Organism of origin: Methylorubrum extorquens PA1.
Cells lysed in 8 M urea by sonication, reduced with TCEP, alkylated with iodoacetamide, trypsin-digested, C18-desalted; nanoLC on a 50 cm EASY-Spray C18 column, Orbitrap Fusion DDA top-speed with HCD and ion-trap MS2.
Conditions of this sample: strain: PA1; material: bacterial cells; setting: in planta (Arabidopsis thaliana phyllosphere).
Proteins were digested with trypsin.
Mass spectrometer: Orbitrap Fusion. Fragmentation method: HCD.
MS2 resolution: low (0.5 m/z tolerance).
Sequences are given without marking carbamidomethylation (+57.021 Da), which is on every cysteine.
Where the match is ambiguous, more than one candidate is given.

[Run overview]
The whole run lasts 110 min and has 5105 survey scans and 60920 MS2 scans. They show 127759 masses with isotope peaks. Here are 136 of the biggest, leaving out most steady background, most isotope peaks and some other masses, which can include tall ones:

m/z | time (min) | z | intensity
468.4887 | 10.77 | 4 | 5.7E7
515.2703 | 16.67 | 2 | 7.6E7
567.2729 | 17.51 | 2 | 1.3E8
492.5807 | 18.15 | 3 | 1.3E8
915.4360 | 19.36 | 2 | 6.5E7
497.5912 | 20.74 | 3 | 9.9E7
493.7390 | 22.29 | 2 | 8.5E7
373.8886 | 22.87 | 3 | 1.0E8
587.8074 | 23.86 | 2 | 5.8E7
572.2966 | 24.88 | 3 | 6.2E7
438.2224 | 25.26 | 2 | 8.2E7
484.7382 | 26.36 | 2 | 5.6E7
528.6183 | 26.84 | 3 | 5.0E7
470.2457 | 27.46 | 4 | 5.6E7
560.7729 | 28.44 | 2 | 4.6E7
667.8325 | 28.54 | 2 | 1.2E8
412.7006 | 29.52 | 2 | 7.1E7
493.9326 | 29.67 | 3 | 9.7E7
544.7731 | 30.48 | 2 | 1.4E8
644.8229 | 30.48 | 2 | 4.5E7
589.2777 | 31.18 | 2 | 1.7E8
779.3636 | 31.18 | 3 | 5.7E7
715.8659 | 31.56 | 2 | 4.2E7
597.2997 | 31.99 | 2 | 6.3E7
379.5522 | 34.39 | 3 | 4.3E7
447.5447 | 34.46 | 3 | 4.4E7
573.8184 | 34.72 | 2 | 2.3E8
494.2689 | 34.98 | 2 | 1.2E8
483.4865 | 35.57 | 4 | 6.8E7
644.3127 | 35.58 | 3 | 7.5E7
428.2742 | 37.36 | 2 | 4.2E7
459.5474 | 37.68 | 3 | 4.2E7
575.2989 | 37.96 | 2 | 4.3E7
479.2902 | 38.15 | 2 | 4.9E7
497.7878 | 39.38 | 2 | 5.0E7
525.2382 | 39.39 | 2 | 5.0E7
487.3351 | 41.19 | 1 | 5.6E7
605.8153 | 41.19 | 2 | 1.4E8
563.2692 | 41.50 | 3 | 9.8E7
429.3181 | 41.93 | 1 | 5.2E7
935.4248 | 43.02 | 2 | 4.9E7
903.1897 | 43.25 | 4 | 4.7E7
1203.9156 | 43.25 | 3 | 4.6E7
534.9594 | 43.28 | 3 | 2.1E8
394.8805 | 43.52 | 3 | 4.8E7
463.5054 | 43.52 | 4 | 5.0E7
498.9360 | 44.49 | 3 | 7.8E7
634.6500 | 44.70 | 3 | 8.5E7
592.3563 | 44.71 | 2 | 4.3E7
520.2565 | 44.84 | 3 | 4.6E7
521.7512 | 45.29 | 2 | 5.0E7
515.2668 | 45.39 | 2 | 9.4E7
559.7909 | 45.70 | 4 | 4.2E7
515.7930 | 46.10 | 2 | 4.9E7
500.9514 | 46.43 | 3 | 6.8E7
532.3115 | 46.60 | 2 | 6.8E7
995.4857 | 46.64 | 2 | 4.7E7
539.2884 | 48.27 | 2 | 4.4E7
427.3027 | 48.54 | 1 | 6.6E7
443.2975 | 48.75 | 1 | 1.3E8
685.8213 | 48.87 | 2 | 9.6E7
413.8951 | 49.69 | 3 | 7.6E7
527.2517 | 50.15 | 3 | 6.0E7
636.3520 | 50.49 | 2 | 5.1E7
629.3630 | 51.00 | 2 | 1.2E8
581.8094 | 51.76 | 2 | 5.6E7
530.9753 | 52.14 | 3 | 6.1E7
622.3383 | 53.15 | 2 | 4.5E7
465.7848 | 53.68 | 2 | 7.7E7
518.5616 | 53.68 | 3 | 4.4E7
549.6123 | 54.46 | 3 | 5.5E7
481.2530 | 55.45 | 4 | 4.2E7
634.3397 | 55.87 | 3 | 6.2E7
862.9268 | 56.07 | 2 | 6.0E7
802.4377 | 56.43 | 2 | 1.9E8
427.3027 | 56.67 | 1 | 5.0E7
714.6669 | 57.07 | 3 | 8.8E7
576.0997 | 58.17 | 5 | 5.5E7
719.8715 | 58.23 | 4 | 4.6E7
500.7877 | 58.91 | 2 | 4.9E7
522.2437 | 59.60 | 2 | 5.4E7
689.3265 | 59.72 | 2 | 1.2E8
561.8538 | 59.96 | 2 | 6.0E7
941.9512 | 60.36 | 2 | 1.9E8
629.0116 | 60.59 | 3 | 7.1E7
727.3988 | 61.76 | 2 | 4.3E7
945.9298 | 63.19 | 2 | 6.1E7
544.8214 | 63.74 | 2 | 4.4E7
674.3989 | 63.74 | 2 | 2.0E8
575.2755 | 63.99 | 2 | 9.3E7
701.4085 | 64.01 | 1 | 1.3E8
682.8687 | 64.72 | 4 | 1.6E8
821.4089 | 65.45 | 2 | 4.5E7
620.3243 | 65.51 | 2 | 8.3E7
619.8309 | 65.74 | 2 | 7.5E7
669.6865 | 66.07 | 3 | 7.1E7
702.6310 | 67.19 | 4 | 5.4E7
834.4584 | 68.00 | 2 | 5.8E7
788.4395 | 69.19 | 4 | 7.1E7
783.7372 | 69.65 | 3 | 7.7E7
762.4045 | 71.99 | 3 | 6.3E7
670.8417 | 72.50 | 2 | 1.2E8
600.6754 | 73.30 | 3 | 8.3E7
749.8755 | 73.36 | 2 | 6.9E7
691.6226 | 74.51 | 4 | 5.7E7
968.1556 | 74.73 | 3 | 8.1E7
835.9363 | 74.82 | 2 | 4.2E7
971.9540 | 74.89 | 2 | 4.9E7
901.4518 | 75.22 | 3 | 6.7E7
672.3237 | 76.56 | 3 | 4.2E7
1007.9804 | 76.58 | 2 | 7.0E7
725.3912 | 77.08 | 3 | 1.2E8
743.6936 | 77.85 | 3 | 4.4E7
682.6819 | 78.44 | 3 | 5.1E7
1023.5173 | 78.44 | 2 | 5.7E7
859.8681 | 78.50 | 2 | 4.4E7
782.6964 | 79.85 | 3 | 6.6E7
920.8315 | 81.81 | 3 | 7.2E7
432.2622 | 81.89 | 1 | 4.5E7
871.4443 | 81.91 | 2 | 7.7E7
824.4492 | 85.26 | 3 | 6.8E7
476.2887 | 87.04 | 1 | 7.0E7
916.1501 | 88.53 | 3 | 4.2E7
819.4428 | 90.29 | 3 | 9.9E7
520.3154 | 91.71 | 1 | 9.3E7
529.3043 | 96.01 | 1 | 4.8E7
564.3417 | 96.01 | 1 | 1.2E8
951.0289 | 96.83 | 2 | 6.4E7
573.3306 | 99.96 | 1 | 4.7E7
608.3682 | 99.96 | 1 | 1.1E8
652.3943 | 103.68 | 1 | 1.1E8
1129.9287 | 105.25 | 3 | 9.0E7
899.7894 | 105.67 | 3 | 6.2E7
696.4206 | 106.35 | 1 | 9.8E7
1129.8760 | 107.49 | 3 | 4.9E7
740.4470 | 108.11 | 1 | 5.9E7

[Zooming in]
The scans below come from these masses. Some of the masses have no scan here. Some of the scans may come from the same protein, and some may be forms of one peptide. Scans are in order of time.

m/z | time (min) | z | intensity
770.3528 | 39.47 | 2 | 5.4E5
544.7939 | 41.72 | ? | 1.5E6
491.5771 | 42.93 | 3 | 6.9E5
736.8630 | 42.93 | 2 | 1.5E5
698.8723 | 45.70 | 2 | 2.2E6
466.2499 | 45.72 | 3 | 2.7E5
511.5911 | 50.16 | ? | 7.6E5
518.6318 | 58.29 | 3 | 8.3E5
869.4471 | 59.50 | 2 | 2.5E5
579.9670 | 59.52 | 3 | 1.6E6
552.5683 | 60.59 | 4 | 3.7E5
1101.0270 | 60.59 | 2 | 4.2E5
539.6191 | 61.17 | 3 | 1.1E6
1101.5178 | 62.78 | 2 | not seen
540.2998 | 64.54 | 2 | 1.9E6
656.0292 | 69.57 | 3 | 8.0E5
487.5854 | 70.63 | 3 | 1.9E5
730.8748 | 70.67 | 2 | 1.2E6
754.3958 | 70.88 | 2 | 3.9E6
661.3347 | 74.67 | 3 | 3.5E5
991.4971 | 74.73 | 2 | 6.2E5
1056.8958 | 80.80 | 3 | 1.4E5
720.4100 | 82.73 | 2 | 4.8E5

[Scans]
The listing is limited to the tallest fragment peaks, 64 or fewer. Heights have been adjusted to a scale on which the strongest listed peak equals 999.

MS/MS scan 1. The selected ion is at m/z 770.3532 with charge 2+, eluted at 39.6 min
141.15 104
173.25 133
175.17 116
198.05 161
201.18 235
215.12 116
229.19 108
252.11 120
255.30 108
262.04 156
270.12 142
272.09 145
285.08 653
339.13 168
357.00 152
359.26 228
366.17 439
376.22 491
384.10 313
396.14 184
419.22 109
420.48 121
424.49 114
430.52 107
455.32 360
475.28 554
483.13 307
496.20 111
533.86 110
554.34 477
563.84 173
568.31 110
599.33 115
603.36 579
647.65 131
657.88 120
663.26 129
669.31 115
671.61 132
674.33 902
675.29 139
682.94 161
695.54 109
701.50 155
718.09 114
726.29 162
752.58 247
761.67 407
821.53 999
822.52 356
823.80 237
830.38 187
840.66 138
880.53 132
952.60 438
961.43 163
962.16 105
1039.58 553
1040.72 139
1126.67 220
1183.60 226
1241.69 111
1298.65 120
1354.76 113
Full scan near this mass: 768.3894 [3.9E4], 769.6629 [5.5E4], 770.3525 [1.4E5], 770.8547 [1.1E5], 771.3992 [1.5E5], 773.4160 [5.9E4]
Hits:
  GGAGGGGSSMFAQVNSR: 99%
From: serine-type D-Ala-D-Ala carboxypeptidase (KEC54_16275, A0AAX3WBS2, Methylorubrum extorquens)
Peak assignments: 175.17 is y1, 215.12 is a4, 272.09 is a5, 339.13 is b6-H2O, 359.26 is y3-NH3, 376.22 is y3, 396.14 is b7-H2O, 475.28 is y4, 563.84 is y10(2+), 603.36 is y5, 674.33 is y6, 675.29 is y6+i, 761.67 is p-H2O(2+), 821.53 is y7, 822.52 is y7+i, 952.60 is y8, 1039.58 is y9, 1040.72 is y9+i, 1126.67 is y10, 1183.60 is y11, 1354.76 is y14

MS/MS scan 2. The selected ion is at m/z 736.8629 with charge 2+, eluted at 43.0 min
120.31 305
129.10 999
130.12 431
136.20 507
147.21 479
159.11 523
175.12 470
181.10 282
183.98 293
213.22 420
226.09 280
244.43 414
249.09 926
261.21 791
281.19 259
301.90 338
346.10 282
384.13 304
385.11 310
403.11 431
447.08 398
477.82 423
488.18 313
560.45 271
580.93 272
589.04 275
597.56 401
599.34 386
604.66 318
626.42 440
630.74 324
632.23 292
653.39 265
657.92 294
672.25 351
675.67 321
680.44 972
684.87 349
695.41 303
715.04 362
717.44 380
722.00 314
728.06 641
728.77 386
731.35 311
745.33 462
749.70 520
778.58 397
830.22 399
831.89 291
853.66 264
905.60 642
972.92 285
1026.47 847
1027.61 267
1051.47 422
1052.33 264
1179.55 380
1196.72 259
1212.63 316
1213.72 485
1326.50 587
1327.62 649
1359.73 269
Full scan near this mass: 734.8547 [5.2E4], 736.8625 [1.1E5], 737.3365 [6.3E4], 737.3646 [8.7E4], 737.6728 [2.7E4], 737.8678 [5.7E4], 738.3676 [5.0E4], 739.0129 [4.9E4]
Hits:
  IYSEREFTWNK: 99%
From: serine-type D-Ala-D-Ala carboxypeptidase (KEC54_16275, A0AAX3WBS2, Methylorubrum extorquens)
Peak assignments: 120.31 is imm F, 129.10 is y1-H2O, 136.20 is imm Y, 147.21 is y1, 159.11 is imm W, 249.09 is a2, 261.21 is y2, 346.10 is b3-H2O, 447.08 is y3, 632.23 is b5-NH3, 680.44 is y10(2+), 695.41 is y5, 728.06 is p-H2O(2+), 778.58 is b6, 1026.47 is b8, 1027.61 is b8+i, 1196.72 is y9, 1212.63 is b9, 1326.50 is b10, 1359.73 is y10

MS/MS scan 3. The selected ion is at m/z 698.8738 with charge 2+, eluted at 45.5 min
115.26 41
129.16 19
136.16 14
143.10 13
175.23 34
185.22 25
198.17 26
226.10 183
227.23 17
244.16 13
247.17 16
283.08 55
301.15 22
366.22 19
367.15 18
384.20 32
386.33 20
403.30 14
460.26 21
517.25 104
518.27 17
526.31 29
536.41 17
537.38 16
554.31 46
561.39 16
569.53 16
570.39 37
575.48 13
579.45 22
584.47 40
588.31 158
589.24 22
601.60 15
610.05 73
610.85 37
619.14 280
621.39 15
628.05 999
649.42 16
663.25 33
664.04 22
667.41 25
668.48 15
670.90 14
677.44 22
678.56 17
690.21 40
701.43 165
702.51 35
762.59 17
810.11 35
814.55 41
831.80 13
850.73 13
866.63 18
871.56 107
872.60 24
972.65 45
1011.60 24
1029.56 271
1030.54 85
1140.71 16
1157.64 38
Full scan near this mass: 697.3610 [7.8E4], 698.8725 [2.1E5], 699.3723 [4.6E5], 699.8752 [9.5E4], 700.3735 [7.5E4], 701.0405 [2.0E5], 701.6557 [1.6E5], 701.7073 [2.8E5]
Hits:
  AAPQGTGIIAGGPMR: 99%
From: Small ribosomal subunit protein uS5 (rpsE, A9W4S3, Methylorubrum extorquens)
Peak assignments: 115.26 is a2, 175.23 is y1, 403.30 is y3, 460.26 is y4, 517.25 is y5, 518.27 is y5+i, 526.31 is b6, 579.45 is y12(2+), 588.31 is y6, 589.24 is y6+i, 619.14 is y13-H2O(2+), 628.05 is y13(2+), 701.43 is y7, 702.51 is y7+i, 814.55 is y8, 871.56 is y9, 872.60 is y9+i, 972.65 is y10, 1011.60 is y11-H2O, 1029.56 is y11, 1030.54 is y11+i, 1157.64 is y12

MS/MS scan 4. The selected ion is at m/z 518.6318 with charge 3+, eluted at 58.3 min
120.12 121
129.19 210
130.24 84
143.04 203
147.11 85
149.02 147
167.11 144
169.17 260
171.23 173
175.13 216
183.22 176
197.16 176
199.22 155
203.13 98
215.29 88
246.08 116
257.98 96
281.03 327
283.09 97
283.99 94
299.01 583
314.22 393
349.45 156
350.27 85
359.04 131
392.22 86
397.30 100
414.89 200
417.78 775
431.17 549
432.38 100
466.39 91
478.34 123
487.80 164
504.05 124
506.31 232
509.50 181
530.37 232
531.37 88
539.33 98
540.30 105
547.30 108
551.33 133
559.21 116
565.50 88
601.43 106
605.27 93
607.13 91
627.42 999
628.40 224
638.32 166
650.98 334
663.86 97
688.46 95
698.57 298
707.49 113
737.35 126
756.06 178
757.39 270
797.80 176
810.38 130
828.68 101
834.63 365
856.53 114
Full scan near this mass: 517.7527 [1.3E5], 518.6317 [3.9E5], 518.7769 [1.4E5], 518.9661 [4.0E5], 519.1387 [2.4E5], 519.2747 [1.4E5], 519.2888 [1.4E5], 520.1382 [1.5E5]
Hits:
  VVYQGPLVAPVAQGR: 99%
From: serine-type D-Ala-D-Ala carboxypeptidase (KEC54_16275, A0AAX3WBS2, Methylorubrum extorquens)
Peak assignments: 171.23 is a2, 175.13 is y1, 199.22 is b2, 314.22 is y6(2+), 431.17 is y4, 530.37 is y5, 531.37 is y5+i, 547.30 is b5, 627.42 is y6, 628.40 is y6+i, 698.57 is y7, 757.39 is b7, 856.53 is b8

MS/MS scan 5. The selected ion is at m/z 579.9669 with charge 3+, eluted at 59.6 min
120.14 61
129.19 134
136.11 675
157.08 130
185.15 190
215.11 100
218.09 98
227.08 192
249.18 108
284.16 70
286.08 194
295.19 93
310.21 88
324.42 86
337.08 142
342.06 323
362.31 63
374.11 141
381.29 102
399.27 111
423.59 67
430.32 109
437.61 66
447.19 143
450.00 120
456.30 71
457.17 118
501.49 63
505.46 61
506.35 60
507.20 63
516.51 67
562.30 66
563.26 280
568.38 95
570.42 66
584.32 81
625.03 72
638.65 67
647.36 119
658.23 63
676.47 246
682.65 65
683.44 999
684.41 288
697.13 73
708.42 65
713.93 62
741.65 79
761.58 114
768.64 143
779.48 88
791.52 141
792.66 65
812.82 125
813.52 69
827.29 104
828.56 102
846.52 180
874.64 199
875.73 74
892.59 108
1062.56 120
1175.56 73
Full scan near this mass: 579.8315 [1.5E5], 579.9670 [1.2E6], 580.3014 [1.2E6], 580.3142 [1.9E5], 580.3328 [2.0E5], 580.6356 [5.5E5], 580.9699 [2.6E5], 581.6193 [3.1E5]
Hits:
  IAQHLIDTYPEFYK: 99%
From: serine-type D-Ala-D-Ala carboxypeptidase (KEC54_16275, A0AAX3WBS2, Methylorubrum extorquens)
Peak assignments: 120.14 is imm F, 129.19 is y1-H2O, 136.11 is imm Y, 185.15 is b2, 295.19 is b3-H2O, 310.21 is y2, 342.06 is y5(2+), 447.19 is b8(2+), 457.17 is y3, 563.26 is b5, 676.47 is b6, 683.44 is y5, 684.41 is y5+i, 768.64 is y12-H2O(2+), 791.52 is b7, 792.66 is b7+i, 812.82 is y13(2+), 846.52 is y6, 892.59 is b8, 1062.56 is y8, 1175.56 is y9

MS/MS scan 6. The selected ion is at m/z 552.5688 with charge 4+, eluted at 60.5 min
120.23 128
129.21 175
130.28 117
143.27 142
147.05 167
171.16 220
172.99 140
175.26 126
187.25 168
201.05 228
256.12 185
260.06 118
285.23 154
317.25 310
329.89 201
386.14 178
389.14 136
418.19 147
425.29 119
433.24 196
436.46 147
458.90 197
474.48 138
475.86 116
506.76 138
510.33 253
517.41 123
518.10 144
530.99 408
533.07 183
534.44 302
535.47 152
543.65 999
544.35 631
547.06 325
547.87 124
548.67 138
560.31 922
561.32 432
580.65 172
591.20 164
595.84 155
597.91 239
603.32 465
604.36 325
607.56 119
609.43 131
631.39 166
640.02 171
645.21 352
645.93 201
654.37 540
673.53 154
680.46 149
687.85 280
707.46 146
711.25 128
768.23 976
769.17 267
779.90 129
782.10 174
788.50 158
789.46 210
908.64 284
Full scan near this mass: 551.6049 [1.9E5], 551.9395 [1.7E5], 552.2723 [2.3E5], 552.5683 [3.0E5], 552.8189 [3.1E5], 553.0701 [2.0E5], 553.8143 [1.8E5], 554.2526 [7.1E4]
Hits:
  IKQQNRNPLLTLDIGADGLK: 99%
From: serine-type D-Ala-D-Ala carboxypeptidase (KEC54_16275, A0AAX3WBS2, Methylorubrum extorquens)
Peak assignments: 129.21 is y1-H2O, 147.05 is y1, 260.06 is y2, 317.25 is y3, 547.06 is b9(2+), 560.31 is y6, 561.32 is y6+i, 603.32 is b10(2+), 654.37 is b11(2+), 673.53 is y7, 768.23 is b13(2+), 788.50 is y8

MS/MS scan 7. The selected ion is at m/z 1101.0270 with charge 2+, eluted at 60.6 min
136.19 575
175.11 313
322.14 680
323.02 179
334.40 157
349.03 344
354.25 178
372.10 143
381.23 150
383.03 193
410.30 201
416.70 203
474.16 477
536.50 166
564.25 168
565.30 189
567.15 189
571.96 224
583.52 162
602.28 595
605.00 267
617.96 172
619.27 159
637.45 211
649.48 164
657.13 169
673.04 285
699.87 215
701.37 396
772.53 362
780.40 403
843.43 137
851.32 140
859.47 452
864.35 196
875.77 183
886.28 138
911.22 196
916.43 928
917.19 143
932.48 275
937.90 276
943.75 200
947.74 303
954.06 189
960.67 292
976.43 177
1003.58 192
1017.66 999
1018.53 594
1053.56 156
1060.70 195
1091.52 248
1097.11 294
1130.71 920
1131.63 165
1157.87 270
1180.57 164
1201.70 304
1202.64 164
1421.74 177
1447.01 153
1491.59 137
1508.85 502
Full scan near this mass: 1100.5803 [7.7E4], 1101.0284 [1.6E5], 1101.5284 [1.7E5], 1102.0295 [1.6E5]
Hits:
  TGYLEESGYALTGSAVQNGQR: 99%
From: serine-type D-Ala-D-Ala carboxypeptidase (KEC54_16275, A0AAX3WBS2, Methylorubrum extorquens)
Peak assignments: 136.19 is imm Y, 175.11 is y1, 322.14 is b3, 474.16 is y4, 564.25 is b5, 602.28 is y5, 701.37 is y6, 772.53 is y7, 780.40 is b7, 859.47 is y8, 916.43 is y9, 1017.66 is y10, 1018.53 is y10+i, 1053.56 is b10-H2O, 1130.71 is y11, 1131.63 is y11+i, 1201.70 is y12, 1202.64 is y12+i, 1421.74 is y14, 1508.85 is y15

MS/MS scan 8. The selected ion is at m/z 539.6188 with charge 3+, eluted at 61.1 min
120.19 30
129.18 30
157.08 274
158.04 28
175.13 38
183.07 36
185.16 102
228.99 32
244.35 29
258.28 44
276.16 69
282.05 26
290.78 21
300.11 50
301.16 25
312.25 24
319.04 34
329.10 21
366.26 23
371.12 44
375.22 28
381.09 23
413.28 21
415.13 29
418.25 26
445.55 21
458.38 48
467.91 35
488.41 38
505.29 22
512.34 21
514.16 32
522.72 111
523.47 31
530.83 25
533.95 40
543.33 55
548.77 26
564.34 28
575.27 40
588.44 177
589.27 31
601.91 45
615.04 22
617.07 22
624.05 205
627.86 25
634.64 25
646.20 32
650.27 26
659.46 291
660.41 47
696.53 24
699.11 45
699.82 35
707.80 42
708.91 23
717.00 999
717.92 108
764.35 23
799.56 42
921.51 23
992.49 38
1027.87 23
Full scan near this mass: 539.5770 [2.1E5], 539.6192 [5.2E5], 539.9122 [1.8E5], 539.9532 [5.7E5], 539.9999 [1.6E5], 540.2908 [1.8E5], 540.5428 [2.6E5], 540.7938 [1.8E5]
Hits:
  ALDAAMEVGTDLVRR: 99%
From: serine-type D-Ala-D-Ala carboxypeptidase (KEC54_16275, A0AAX3WBS2, Methylorubrum extorquens)
Peak assignments: 157.08 is a2 or y1-H2O, 175.13 is y1, 185.16 is b2, 300.11 is b3, 371.12 is b4, 458.38 is y8(2+), 522.72 is y9(2+), 543.33 is y4, 588.44 is y10(2+), 624.05 is y11(2+), 659.46 is y12(2+), 717.00 is y13(2+)

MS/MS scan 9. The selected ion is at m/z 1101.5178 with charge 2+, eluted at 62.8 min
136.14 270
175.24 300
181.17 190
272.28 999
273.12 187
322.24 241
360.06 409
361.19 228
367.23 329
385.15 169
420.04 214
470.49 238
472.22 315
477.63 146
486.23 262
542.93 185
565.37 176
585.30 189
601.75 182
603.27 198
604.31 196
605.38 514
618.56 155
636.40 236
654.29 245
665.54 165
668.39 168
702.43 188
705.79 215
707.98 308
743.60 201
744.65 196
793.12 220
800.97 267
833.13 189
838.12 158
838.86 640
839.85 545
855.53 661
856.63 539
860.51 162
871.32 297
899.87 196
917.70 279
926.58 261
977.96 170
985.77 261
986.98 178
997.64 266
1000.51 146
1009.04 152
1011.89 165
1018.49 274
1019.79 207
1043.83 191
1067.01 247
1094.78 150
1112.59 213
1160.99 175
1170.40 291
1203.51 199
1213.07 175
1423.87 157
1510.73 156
Hits:
  TGYLEESGYALTGSAVQN(deam)GQR: 60%
  anything else: 40%
From: serine-type D-Ala-D-Ala carboxypeptidase (KEC54_16275, A0AAX3WBS2, Methylorubrum extorquens), if the peptide is right
Peak assignments: 136.14 is imm Y, 175.24 is y1, 322.24 is b3, 360.06 is y3, 585.30 is y5-H2O, 603.27 is y5, 665.54 is a6, 702.43 is y6, 860.51 is y8, 917.70 is y9, 1000.51 is b9, 1018.49 is y10

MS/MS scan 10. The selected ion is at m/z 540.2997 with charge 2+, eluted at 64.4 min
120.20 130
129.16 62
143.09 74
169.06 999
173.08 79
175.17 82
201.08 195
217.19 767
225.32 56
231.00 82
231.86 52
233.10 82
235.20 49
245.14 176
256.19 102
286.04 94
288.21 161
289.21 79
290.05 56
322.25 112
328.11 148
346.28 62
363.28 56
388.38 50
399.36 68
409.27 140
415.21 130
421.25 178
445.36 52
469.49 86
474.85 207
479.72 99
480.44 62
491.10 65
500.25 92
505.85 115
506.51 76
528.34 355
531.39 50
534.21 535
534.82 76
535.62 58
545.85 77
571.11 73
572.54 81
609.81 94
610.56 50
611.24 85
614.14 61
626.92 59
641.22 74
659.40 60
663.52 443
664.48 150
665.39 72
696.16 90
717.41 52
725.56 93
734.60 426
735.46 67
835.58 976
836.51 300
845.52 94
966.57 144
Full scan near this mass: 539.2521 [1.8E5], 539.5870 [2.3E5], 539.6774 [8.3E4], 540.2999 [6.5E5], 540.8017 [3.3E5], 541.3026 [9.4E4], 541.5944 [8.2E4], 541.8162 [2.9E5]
Hits:
  LMTAEIVFR: 99%
From: serine-type D-Ala-D-Ala carboxypeptidase (KEC54_16275, A0AAX3WBS2, Methylorubrum extorquens)
Peak assignments: 120.20 is imm F, 175.17 is y1, 217.19 is a2, 245.14 is b2, 322.25 is y2, 328.11 is b3-H2O, 346.28 is b3, 399.36 is b4-H2O, 421.25 is y3, 528.34 is b5-H2O, 531.39 is p-H2O(2+), 534.21 is y4, 659.40 is b6, 663.52 is y5, 664.48 is y5+i, 717.41 is y6-NH3, 734.60 is y6, 735.46 is y6+i, 835.58 is y7, 836.51 is y7+i, 966.57 is y8

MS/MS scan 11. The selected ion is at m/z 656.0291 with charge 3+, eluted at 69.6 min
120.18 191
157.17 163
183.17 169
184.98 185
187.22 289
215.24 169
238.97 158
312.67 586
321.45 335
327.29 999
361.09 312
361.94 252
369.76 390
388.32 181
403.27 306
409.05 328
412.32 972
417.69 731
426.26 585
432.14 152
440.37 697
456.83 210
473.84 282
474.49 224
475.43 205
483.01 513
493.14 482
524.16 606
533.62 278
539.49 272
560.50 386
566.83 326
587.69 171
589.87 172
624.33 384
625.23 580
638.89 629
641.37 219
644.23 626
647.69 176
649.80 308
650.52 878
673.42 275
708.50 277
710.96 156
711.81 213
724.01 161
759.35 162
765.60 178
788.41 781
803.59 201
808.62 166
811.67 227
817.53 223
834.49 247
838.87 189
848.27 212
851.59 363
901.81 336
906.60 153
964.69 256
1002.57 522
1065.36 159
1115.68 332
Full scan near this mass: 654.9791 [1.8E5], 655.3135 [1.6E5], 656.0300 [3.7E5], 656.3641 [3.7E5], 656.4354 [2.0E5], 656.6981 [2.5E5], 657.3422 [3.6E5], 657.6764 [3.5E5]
Relative to scan 6, the neutral mass is about 241.18 Da lighter. The peaks in common include that scan's y6, y7 and y8. Shifted by that mass, divided by the ion's charge: that scan's b9(2+) to 426.26 (b7(2+) here), b10(2+) to 483.01 (b8(2+) here), b11(2+) to 533.62 (b9(2+) here), b13(2+) to 647.69 (b11(2+) here).
Hits:
  QQNRNPLLTLDIGADGLK: 99%
From: serine-type D-Ala-D-Ala carboxypeptidase (KEC54_16275, A0AAX3WBS2, Methylorubrum extorquens)
Peak assignments: 321.45 is b5(2+), 369.76 is b6(2+), 426.26 is b7(2+), 432.14 is y4, 483.01 is b8(2+), 533.62 is b9(2+), 560.50 is y6, 589.87 is b10(2+), 641.37 is b5, 647.69 is b11(2+), 650.52 is p-H2O(3+), 673.42 is y7, 788.41 is y8, 834.49 is b7-NH3, 851.59 is b7, 901.81 is y9 or b17-H2O(2+), 964.69 is b8, 1002.57 is y10, 1115.68 is y11

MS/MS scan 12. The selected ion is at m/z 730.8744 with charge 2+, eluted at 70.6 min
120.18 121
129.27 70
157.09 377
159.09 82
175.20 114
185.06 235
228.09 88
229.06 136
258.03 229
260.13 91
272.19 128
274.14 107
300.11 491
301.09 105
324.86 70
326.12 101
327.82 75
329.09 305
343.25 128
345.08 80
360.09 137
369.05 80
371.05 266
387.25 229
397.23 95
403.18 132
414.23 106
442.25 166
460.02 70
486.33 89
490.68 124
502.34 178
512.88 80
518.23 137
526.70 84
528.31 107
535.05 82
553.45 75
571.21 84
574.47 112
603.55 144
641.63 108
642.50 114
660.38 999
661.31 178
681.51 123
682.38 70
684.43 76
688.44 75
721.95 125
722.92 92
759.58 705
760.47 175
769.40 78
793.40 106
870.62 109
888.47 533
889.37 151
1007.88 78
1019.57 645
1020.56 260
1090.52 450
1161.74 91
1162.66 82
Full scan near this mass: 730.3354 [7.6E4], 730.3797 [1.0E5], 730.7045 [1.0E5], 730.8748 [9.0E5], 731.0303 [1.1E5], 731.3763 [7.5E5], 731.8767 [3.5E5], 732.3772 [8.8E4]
Compared with scan 8, the neutral mass is about 156.10 Da lighter. Shared peaks include that scan's b2, b3, b4 and y1. Moved by the same mass: scan 8's y4 to 387.25 (y3 here).
Hits:
  ALDAAMEVGTDLVR: 99%
From: serine-type D-Ala-D-Ala carboxypeptidase (KEC54_16275, A0AAX3WBS2, Methylorubrum extorquens)
Peak assignments: 157.09 is a2, 175.20 is y1, 185.06 is b2, 272.19 is a3, 274.14 is y2, 300.11 is b3, 343.25 is a4, 371.05 is b4, 387.25 is y3, 414.23 is a5, 442.25 is b5, 502.34 is y4, 660.38 is y6, 661.31 is y6+i, 684.43 is b7-H2O, 721.95 is p-H2O(2+), 759.58 is y7, 760.47 is y7+i, 888.47 is y8, 889.37 is y8+i, 1019.57 is y9, 1020.56 is y9+i, 1090.52 is y10, 1161.74 is y11, 1162.66 is y11+i

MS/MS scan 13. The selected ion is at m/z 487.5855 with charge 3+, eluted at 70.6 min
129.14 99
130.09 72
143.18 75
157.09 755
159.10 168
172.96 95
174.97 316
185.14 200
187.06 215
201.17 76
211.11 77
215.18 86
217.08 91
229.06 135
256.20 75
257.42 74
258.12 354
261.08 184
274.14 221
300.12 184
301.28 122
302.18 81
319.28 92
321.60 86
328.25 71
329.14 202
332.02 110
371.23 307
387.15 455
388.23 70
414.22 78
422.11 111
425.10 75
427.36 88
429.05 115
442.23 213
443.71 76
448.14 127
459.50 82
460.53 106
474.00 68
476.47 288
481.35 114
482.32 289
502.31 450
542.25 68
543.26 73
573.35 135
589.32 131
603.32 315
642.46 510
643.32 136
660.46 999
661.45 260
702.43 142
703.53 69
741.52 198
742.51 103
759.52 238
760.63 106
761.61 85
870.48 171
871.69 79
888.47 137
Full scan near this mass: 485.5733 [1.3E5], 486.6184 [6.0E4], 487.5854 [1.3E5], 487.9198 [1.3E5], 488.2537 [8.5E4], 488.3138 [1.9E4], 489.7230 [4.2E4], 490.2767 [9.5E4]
The same neutral mass as scan 12, at another charge and at about the same time. The peaks in common include that scan's b5, y1, y2, y3, y4, y6, y7 and y8.
Hits:
  ALDAAMEVGTDLVR: 99%
From: serine-type D-Ala-D-Ala carboxypeptidase (KEC54_16275, A0AAX3WBS2, Methylorubrum extorquens)
Peak assignments: 157.09 is a2 or y1-H2O, 174.97 is y1, 185.14 is b2, 256.20 is y2-H2O, 274.14 is y2, 300.12 is b3, 371.23 is b4, 387.15 is y3, 388.23 is y3+i, 414.22 is a5, 442.23 is b5, 502.31 is y4, 573.35 is b6, 603.32 is y5, 660.46 is y6, 661.45 is y6+i, 702.43 is b7, 703.53 is b7+i, 759.52 is y7, 760.63 is y7+i, 870.48 is y8-H2O, 888.47 is y8

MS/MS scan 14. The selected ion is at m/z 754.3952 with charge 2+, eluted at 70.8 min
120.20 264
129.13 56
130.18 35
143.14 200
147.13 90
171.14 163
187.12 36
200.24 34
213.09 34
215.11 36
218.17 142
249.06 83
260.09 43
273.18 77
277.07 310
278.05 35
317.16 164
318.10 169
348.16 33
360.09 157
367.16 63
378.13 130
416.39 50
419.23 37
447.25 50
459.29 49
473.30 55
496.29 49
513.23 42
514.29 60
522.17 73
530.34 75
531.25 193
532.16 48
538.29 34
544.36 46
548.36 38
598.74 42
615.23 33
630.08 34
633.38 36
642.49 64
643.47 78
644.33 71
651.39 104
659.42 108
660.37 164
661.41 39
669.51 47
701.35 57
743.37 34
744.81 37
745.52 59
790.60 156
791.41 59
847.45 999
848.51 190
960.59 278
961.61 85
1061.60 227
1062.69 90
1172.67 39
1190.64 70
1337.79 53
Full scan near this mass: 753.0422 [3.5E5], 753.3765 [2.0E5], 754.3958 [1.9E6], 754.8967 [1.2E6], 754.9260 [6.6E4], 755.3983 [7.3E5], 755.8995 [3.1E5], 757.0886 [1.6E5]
Hits:
  AVFETLGMQDVVAK: 99%
From: Small ribosomal subunit protein uS5 (rpsE, A9W4S3, Methylorubrum extorquens)
Peak assignments: 120.20 is imm F, 129.13 is y1-H2O, 143.14 is a2, 147.13 is y1, 171.14 is b2, 200.24 is y2-H2O, 218.17 is y2, 317.16 is y3, 318.10 is b3, 416.39 is y4, 419.23 is a4, 447.25 is b4, 513.23 is y5-H2O, 514.29 is y5-NH3, 530.34 is b5-H2O, 531.25 is y5, 532.16 is y5+i, 548.36 is b5, 633.38 is a6, 643.47 is b6-H2O, 659.42 is y6, 660.37 is y12-H2O(2+), 661.41 is b6, 669.51 is y12(2+), 745.52 is p-H2O(2+), 790.60 is y7, 791.41 is y7+i, 847.45 is y8, 848.51 is y8+i, 960.59 is y9, 961.61 is y9+i, 1061.60 is y10, 1062.69 is y10+i, 1172.67 is y11-H2O, 1190.64 is y11, 1337.79 is y12

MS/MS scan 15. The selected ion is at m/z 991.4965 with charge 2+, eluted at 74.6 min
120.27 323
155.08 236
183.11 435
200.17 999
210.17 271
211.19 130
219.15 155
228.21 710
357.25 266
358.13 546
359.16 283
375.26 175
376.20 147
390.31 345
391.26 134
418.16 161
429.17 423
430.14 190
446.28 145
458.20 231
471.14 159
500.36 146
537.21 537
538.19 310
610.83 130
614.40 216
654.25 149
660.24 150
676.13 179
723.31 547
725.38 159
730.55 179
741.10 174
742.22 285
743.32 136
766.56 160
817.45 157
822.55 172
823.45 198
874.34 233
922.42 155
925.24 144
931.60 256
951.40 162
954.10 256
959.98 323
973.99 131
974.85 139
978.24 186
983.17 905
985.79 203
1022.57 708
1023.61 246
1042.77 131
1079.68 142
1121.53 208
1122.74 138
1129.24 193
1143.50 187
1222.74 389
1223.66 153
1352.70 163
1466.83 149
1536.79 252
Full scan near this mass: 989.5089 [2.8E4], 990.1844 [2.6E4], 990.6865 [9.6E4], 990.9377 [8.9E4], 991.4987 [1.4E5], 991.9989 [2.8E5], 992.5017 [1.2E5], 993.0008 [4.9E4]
Hits:
  QVFAANETVAEVSVFGGEK: 99%
From: serine-type D-Ala-D-Ala carboxypeptidase (KEC54_16275, A0AAX3WBS2, Methylorubrum extorquens)
Peak assignments: 120.27 is imm F, 200.17 is a2, 210.17 is b2-H2O, 228.21 is b2, 357.25 is b3-H2O, 358.13 is b3-NH3, 375.26 is b3, 390.31 is y4, 418.16 is a4, 429.17 is b4-NH3, 446.28 is b4, 500.36 is b5-NH3, 537.21 is y5, 614.40 is b6-NH3, 723.31 is y7, 742.22 is b7-H2O, 822.55 is y8, 951.40 is y9, 1022.57 is y10, 1023.61 is y10+i, 1121.53 is y11, 1143.50 is b11-NH3, 1222.74 is y12, 1223.66 is y12+i, 1536.79 is y15

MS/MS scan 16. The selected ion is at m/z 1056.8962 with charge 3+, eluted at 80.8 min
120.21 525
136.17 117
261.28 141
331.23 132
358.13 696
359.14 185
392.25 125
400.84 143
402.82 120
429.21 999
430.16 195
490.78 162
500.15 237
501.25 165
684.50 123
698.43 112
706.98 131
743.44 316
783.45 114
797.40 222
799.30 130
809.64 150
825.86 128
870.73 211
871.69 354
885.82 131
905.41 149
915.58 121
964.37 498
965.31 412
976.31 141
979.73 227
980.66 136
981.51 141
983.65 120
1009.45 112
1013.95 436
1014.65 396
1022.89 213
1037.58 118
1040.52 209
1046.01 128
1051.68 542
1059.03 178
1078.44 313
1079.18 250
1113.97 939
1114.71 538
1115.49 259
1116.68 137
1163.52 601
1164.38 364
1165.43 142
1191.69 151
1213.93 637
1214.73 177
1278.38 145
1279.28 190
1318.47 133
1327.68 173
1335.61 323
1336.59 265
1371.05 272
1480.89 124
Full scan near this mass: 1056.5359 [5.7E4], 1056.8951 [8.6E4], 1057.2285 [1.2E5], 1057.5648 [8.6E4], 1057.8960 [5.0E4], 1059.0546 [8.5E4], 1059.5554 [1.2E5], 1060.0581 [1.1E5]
Hits:
  (pyro)-QVFAANETVAEVSVFGGEKGSVPVVANKPVR: 99%
From: serine-type D-Ala-D-Ala carboxypeptidase (KEC54_16275, A0AAX3WBS2, Methylorubrum extorquens)
Peak assignments: 120.21 is imm F, 358.13 is b3, 359.14 is b3+i, 392.25 is y7(2+), 429.21 is b4, 430.16 is b4+i, 500.15 is b5, 684.50 is y6, 743.44 is b7, 783.45 is y7, 797.40 is y16(2+), 809.64 is y24(3+), 964.37 is y19(2+), 979.73 is y9, 980.66 is y9+i, 1013.95 is y20(2+), 1014.65 is b10, 1046.01 is b21(2+), 1078.44 is y21(2+) or y10, 1113.97 is y22(2+), 1163.52 is y23(2+), 1213.93 is y24(2+), 1278.38 is y25(2+), 1335.61 is b27(2+) or y26(2+), 1371.05 is y27(2+)

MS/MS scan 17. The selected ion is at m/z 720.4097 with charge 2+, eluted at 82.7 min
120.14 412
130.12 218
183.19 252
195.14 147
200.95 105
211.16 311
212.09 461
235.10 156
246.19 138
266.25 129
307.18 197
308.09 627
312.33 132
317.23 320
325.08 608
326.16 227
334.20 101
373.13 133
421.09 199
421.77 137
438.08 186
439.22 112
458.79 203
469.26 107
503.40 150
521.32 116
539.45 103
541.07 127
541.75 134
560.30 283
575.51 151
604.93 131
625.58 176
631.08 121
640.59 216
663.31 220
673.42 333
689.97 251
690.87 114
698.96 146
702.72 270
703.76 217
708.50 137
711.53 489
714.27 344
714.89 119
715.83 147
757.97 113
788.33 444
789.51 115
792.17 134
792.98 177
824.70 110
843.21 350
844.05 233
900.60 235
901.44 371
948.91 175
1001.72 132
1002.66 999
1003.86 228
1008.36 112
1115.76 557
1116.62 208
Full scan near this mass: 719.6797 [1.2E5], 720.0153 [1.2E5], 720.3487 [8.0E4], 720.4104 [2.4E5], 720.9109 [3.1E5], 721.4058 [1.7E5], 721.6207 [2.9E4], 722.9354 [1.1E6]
Compared with scan 11, this peptide measures about 526.26 Da lighter. Shared peaks include that scan's y6, y7, y8, y10 and y11. Shifted by that mass: scan 11's b7 to 325.08 (b3 here), b8 to 438.08 (b4 here).
Hits:
  NPLLTLDIGADGLK: 99%
From: serine-type D-Ala-D-Ala carboxypeptidase (KEC54_16275, A0AAX3WBS2, Methylorubrum extorquens)
Peak assignments: 130.12 is y1-NH3, 195.14 is b2-NH3, 212.09 is b2, 307.18 is b3-H2O, 308.09 is b3-NH3, 317.23 is y3, 325.08 is b3, 438.08 is b4, 503.40 is y5, 521.32 is b5-H2O, 539.45 is b5, 560.30 is y6, 673.42 is y7, 711.53 is p-H2O(2+), 788.33 is y8, 789.51 is y8+i, 901.44 is y9, 1002.66 is y10, 1003.86 is y10+i, 1115.76 is y11, 1116.62 is y11+i

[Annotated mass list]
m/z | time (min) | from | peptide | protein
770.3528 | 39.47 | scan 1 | GGAGGGGSSMFAQVNSR | serine-type D-Ala-D-Ala carboxypeptidase (A0AAX3WBS2)
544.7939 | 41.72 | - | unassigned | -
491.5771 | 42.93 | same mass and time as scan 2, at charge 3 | IYSEREFTWNK | serine-type D-Ala-D-Ala carboxypeptidase (A0AAX3WBS2)
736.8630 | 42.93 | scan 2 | IYSEREFTWNK | serine-type D-Ala-D-Ala carboxypeptidase (A0AAX3WBS2)
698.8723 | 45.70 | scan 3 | AAPQGTGIIAGGPMR | rpsE
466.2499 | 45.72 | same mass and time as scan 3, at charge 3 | AAPQGTGIIAGGPMR | rpsE
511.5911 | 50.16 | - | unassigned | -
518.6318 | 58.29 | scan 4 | VVYQGPLVAPVAQGR | serine-type D-Ala-D-Ala carboxypeptidase (A0AAX3WBS2)
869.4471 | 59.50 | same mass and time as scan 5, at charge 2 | IAQHLIDTYPEFYK | serine-type D-Ala-D-Ala carboxypeptidase (A0AAX3WBS2)
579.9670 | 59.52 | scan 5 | IAQHLIDTYPEFYK | serine-type D-Ala-D-Ala carboxypeptidase (A0AAX3WBS2)
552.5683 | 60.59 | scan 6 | IKQQNRNPLLTLDIGADGLK | serine-type D-Ala-D-Ala carboxypeptidase (A0AAX3WBS2)
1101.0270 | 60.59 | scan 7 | TGYLEESGYALTGSAVQNGQR | serine-type D-Ala-D-Ala carboxypeptidase (A0AAX3WBS2)
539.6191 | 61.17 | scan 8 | ALDAAMEVGTDLVRR | serine-type D-Ala-D-Ala carboxypeptidase (A0AAX3WBS2)
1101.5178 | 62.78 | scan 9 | TGYLEESGYALTGSAVQN(deam)GQR (uncertain) | serine-type D-Ala-D-Ala carboxypeptidase (A0AAX3WBS2), if the peptide is right
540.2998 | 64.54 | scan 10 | LMTAEIVFR | serine-type D-Ala-D-Ala carboxypeptidase (A0AAX3WBS2)
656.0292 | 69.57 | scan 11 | QQNRNPLLTLDIGADGLK | serine-type D-Ala-D-Ala carboxypeptidase (A0AAX3WBS2)
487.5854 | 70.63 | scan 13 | ALDAAMEVGTDLVR | serine-type D-Ala-D-Ala carboxypeptidase (A0AAX3WBS2)
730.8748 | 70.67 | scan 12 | ALDAAMEVGTDLVR | serine-type D-Ala-D-Ala carboxypeptidase (A0AAX3WBS2)
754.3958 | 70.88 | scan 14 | AVFETLGMQDVVAK | rpsE
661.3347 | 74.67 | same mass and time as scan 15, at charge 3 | QVFAANETVAEVSVFGGEK | serine-type D-Ala-D-Ala carboxypeptidase (A0AAX3WBS2)
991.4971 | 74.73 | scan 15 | QVFAANETVAEVSVFGGEK | serine-type D-Ala-D-Ala carboxypeptidase (A0AAX3WBS2)
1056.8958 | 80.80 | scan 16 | (pyro)-QVFAANETVAEVSVFGGEKGSVPVVANKPVR | serine-type D-Ala-D-Ala carboxypeptidase (A0AAX3WBS2)
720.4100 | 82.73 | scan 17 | NPLLTLDIGADGLK | serine-type D-Ala-D-Ala carboxypeptidase (A0AAX3WBS2)

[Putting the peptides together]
- Scans 1, 2, 4, 5, 6, 7, 8, 10, 11, 12, 13, 15, 16 and 17: 13 peptides of serine-type D-Ala-D-Ala carboxypeptidase (KEC54_16275, A0AAX3WBS2, Methylorubrum extorquens). These scans cover residues 70-78, 101-117, 189-254, 287-317, 332-346 and 380-394 of its 418 residues. Scan 9 may belong here too.
- Scans 3 and 14: 2 peptides of Small ribosomal subunit protein uS5 (rpsE, A9W4S3, Methylorubrum extorquens). These scans cover residues 108-136 of its 192 residues.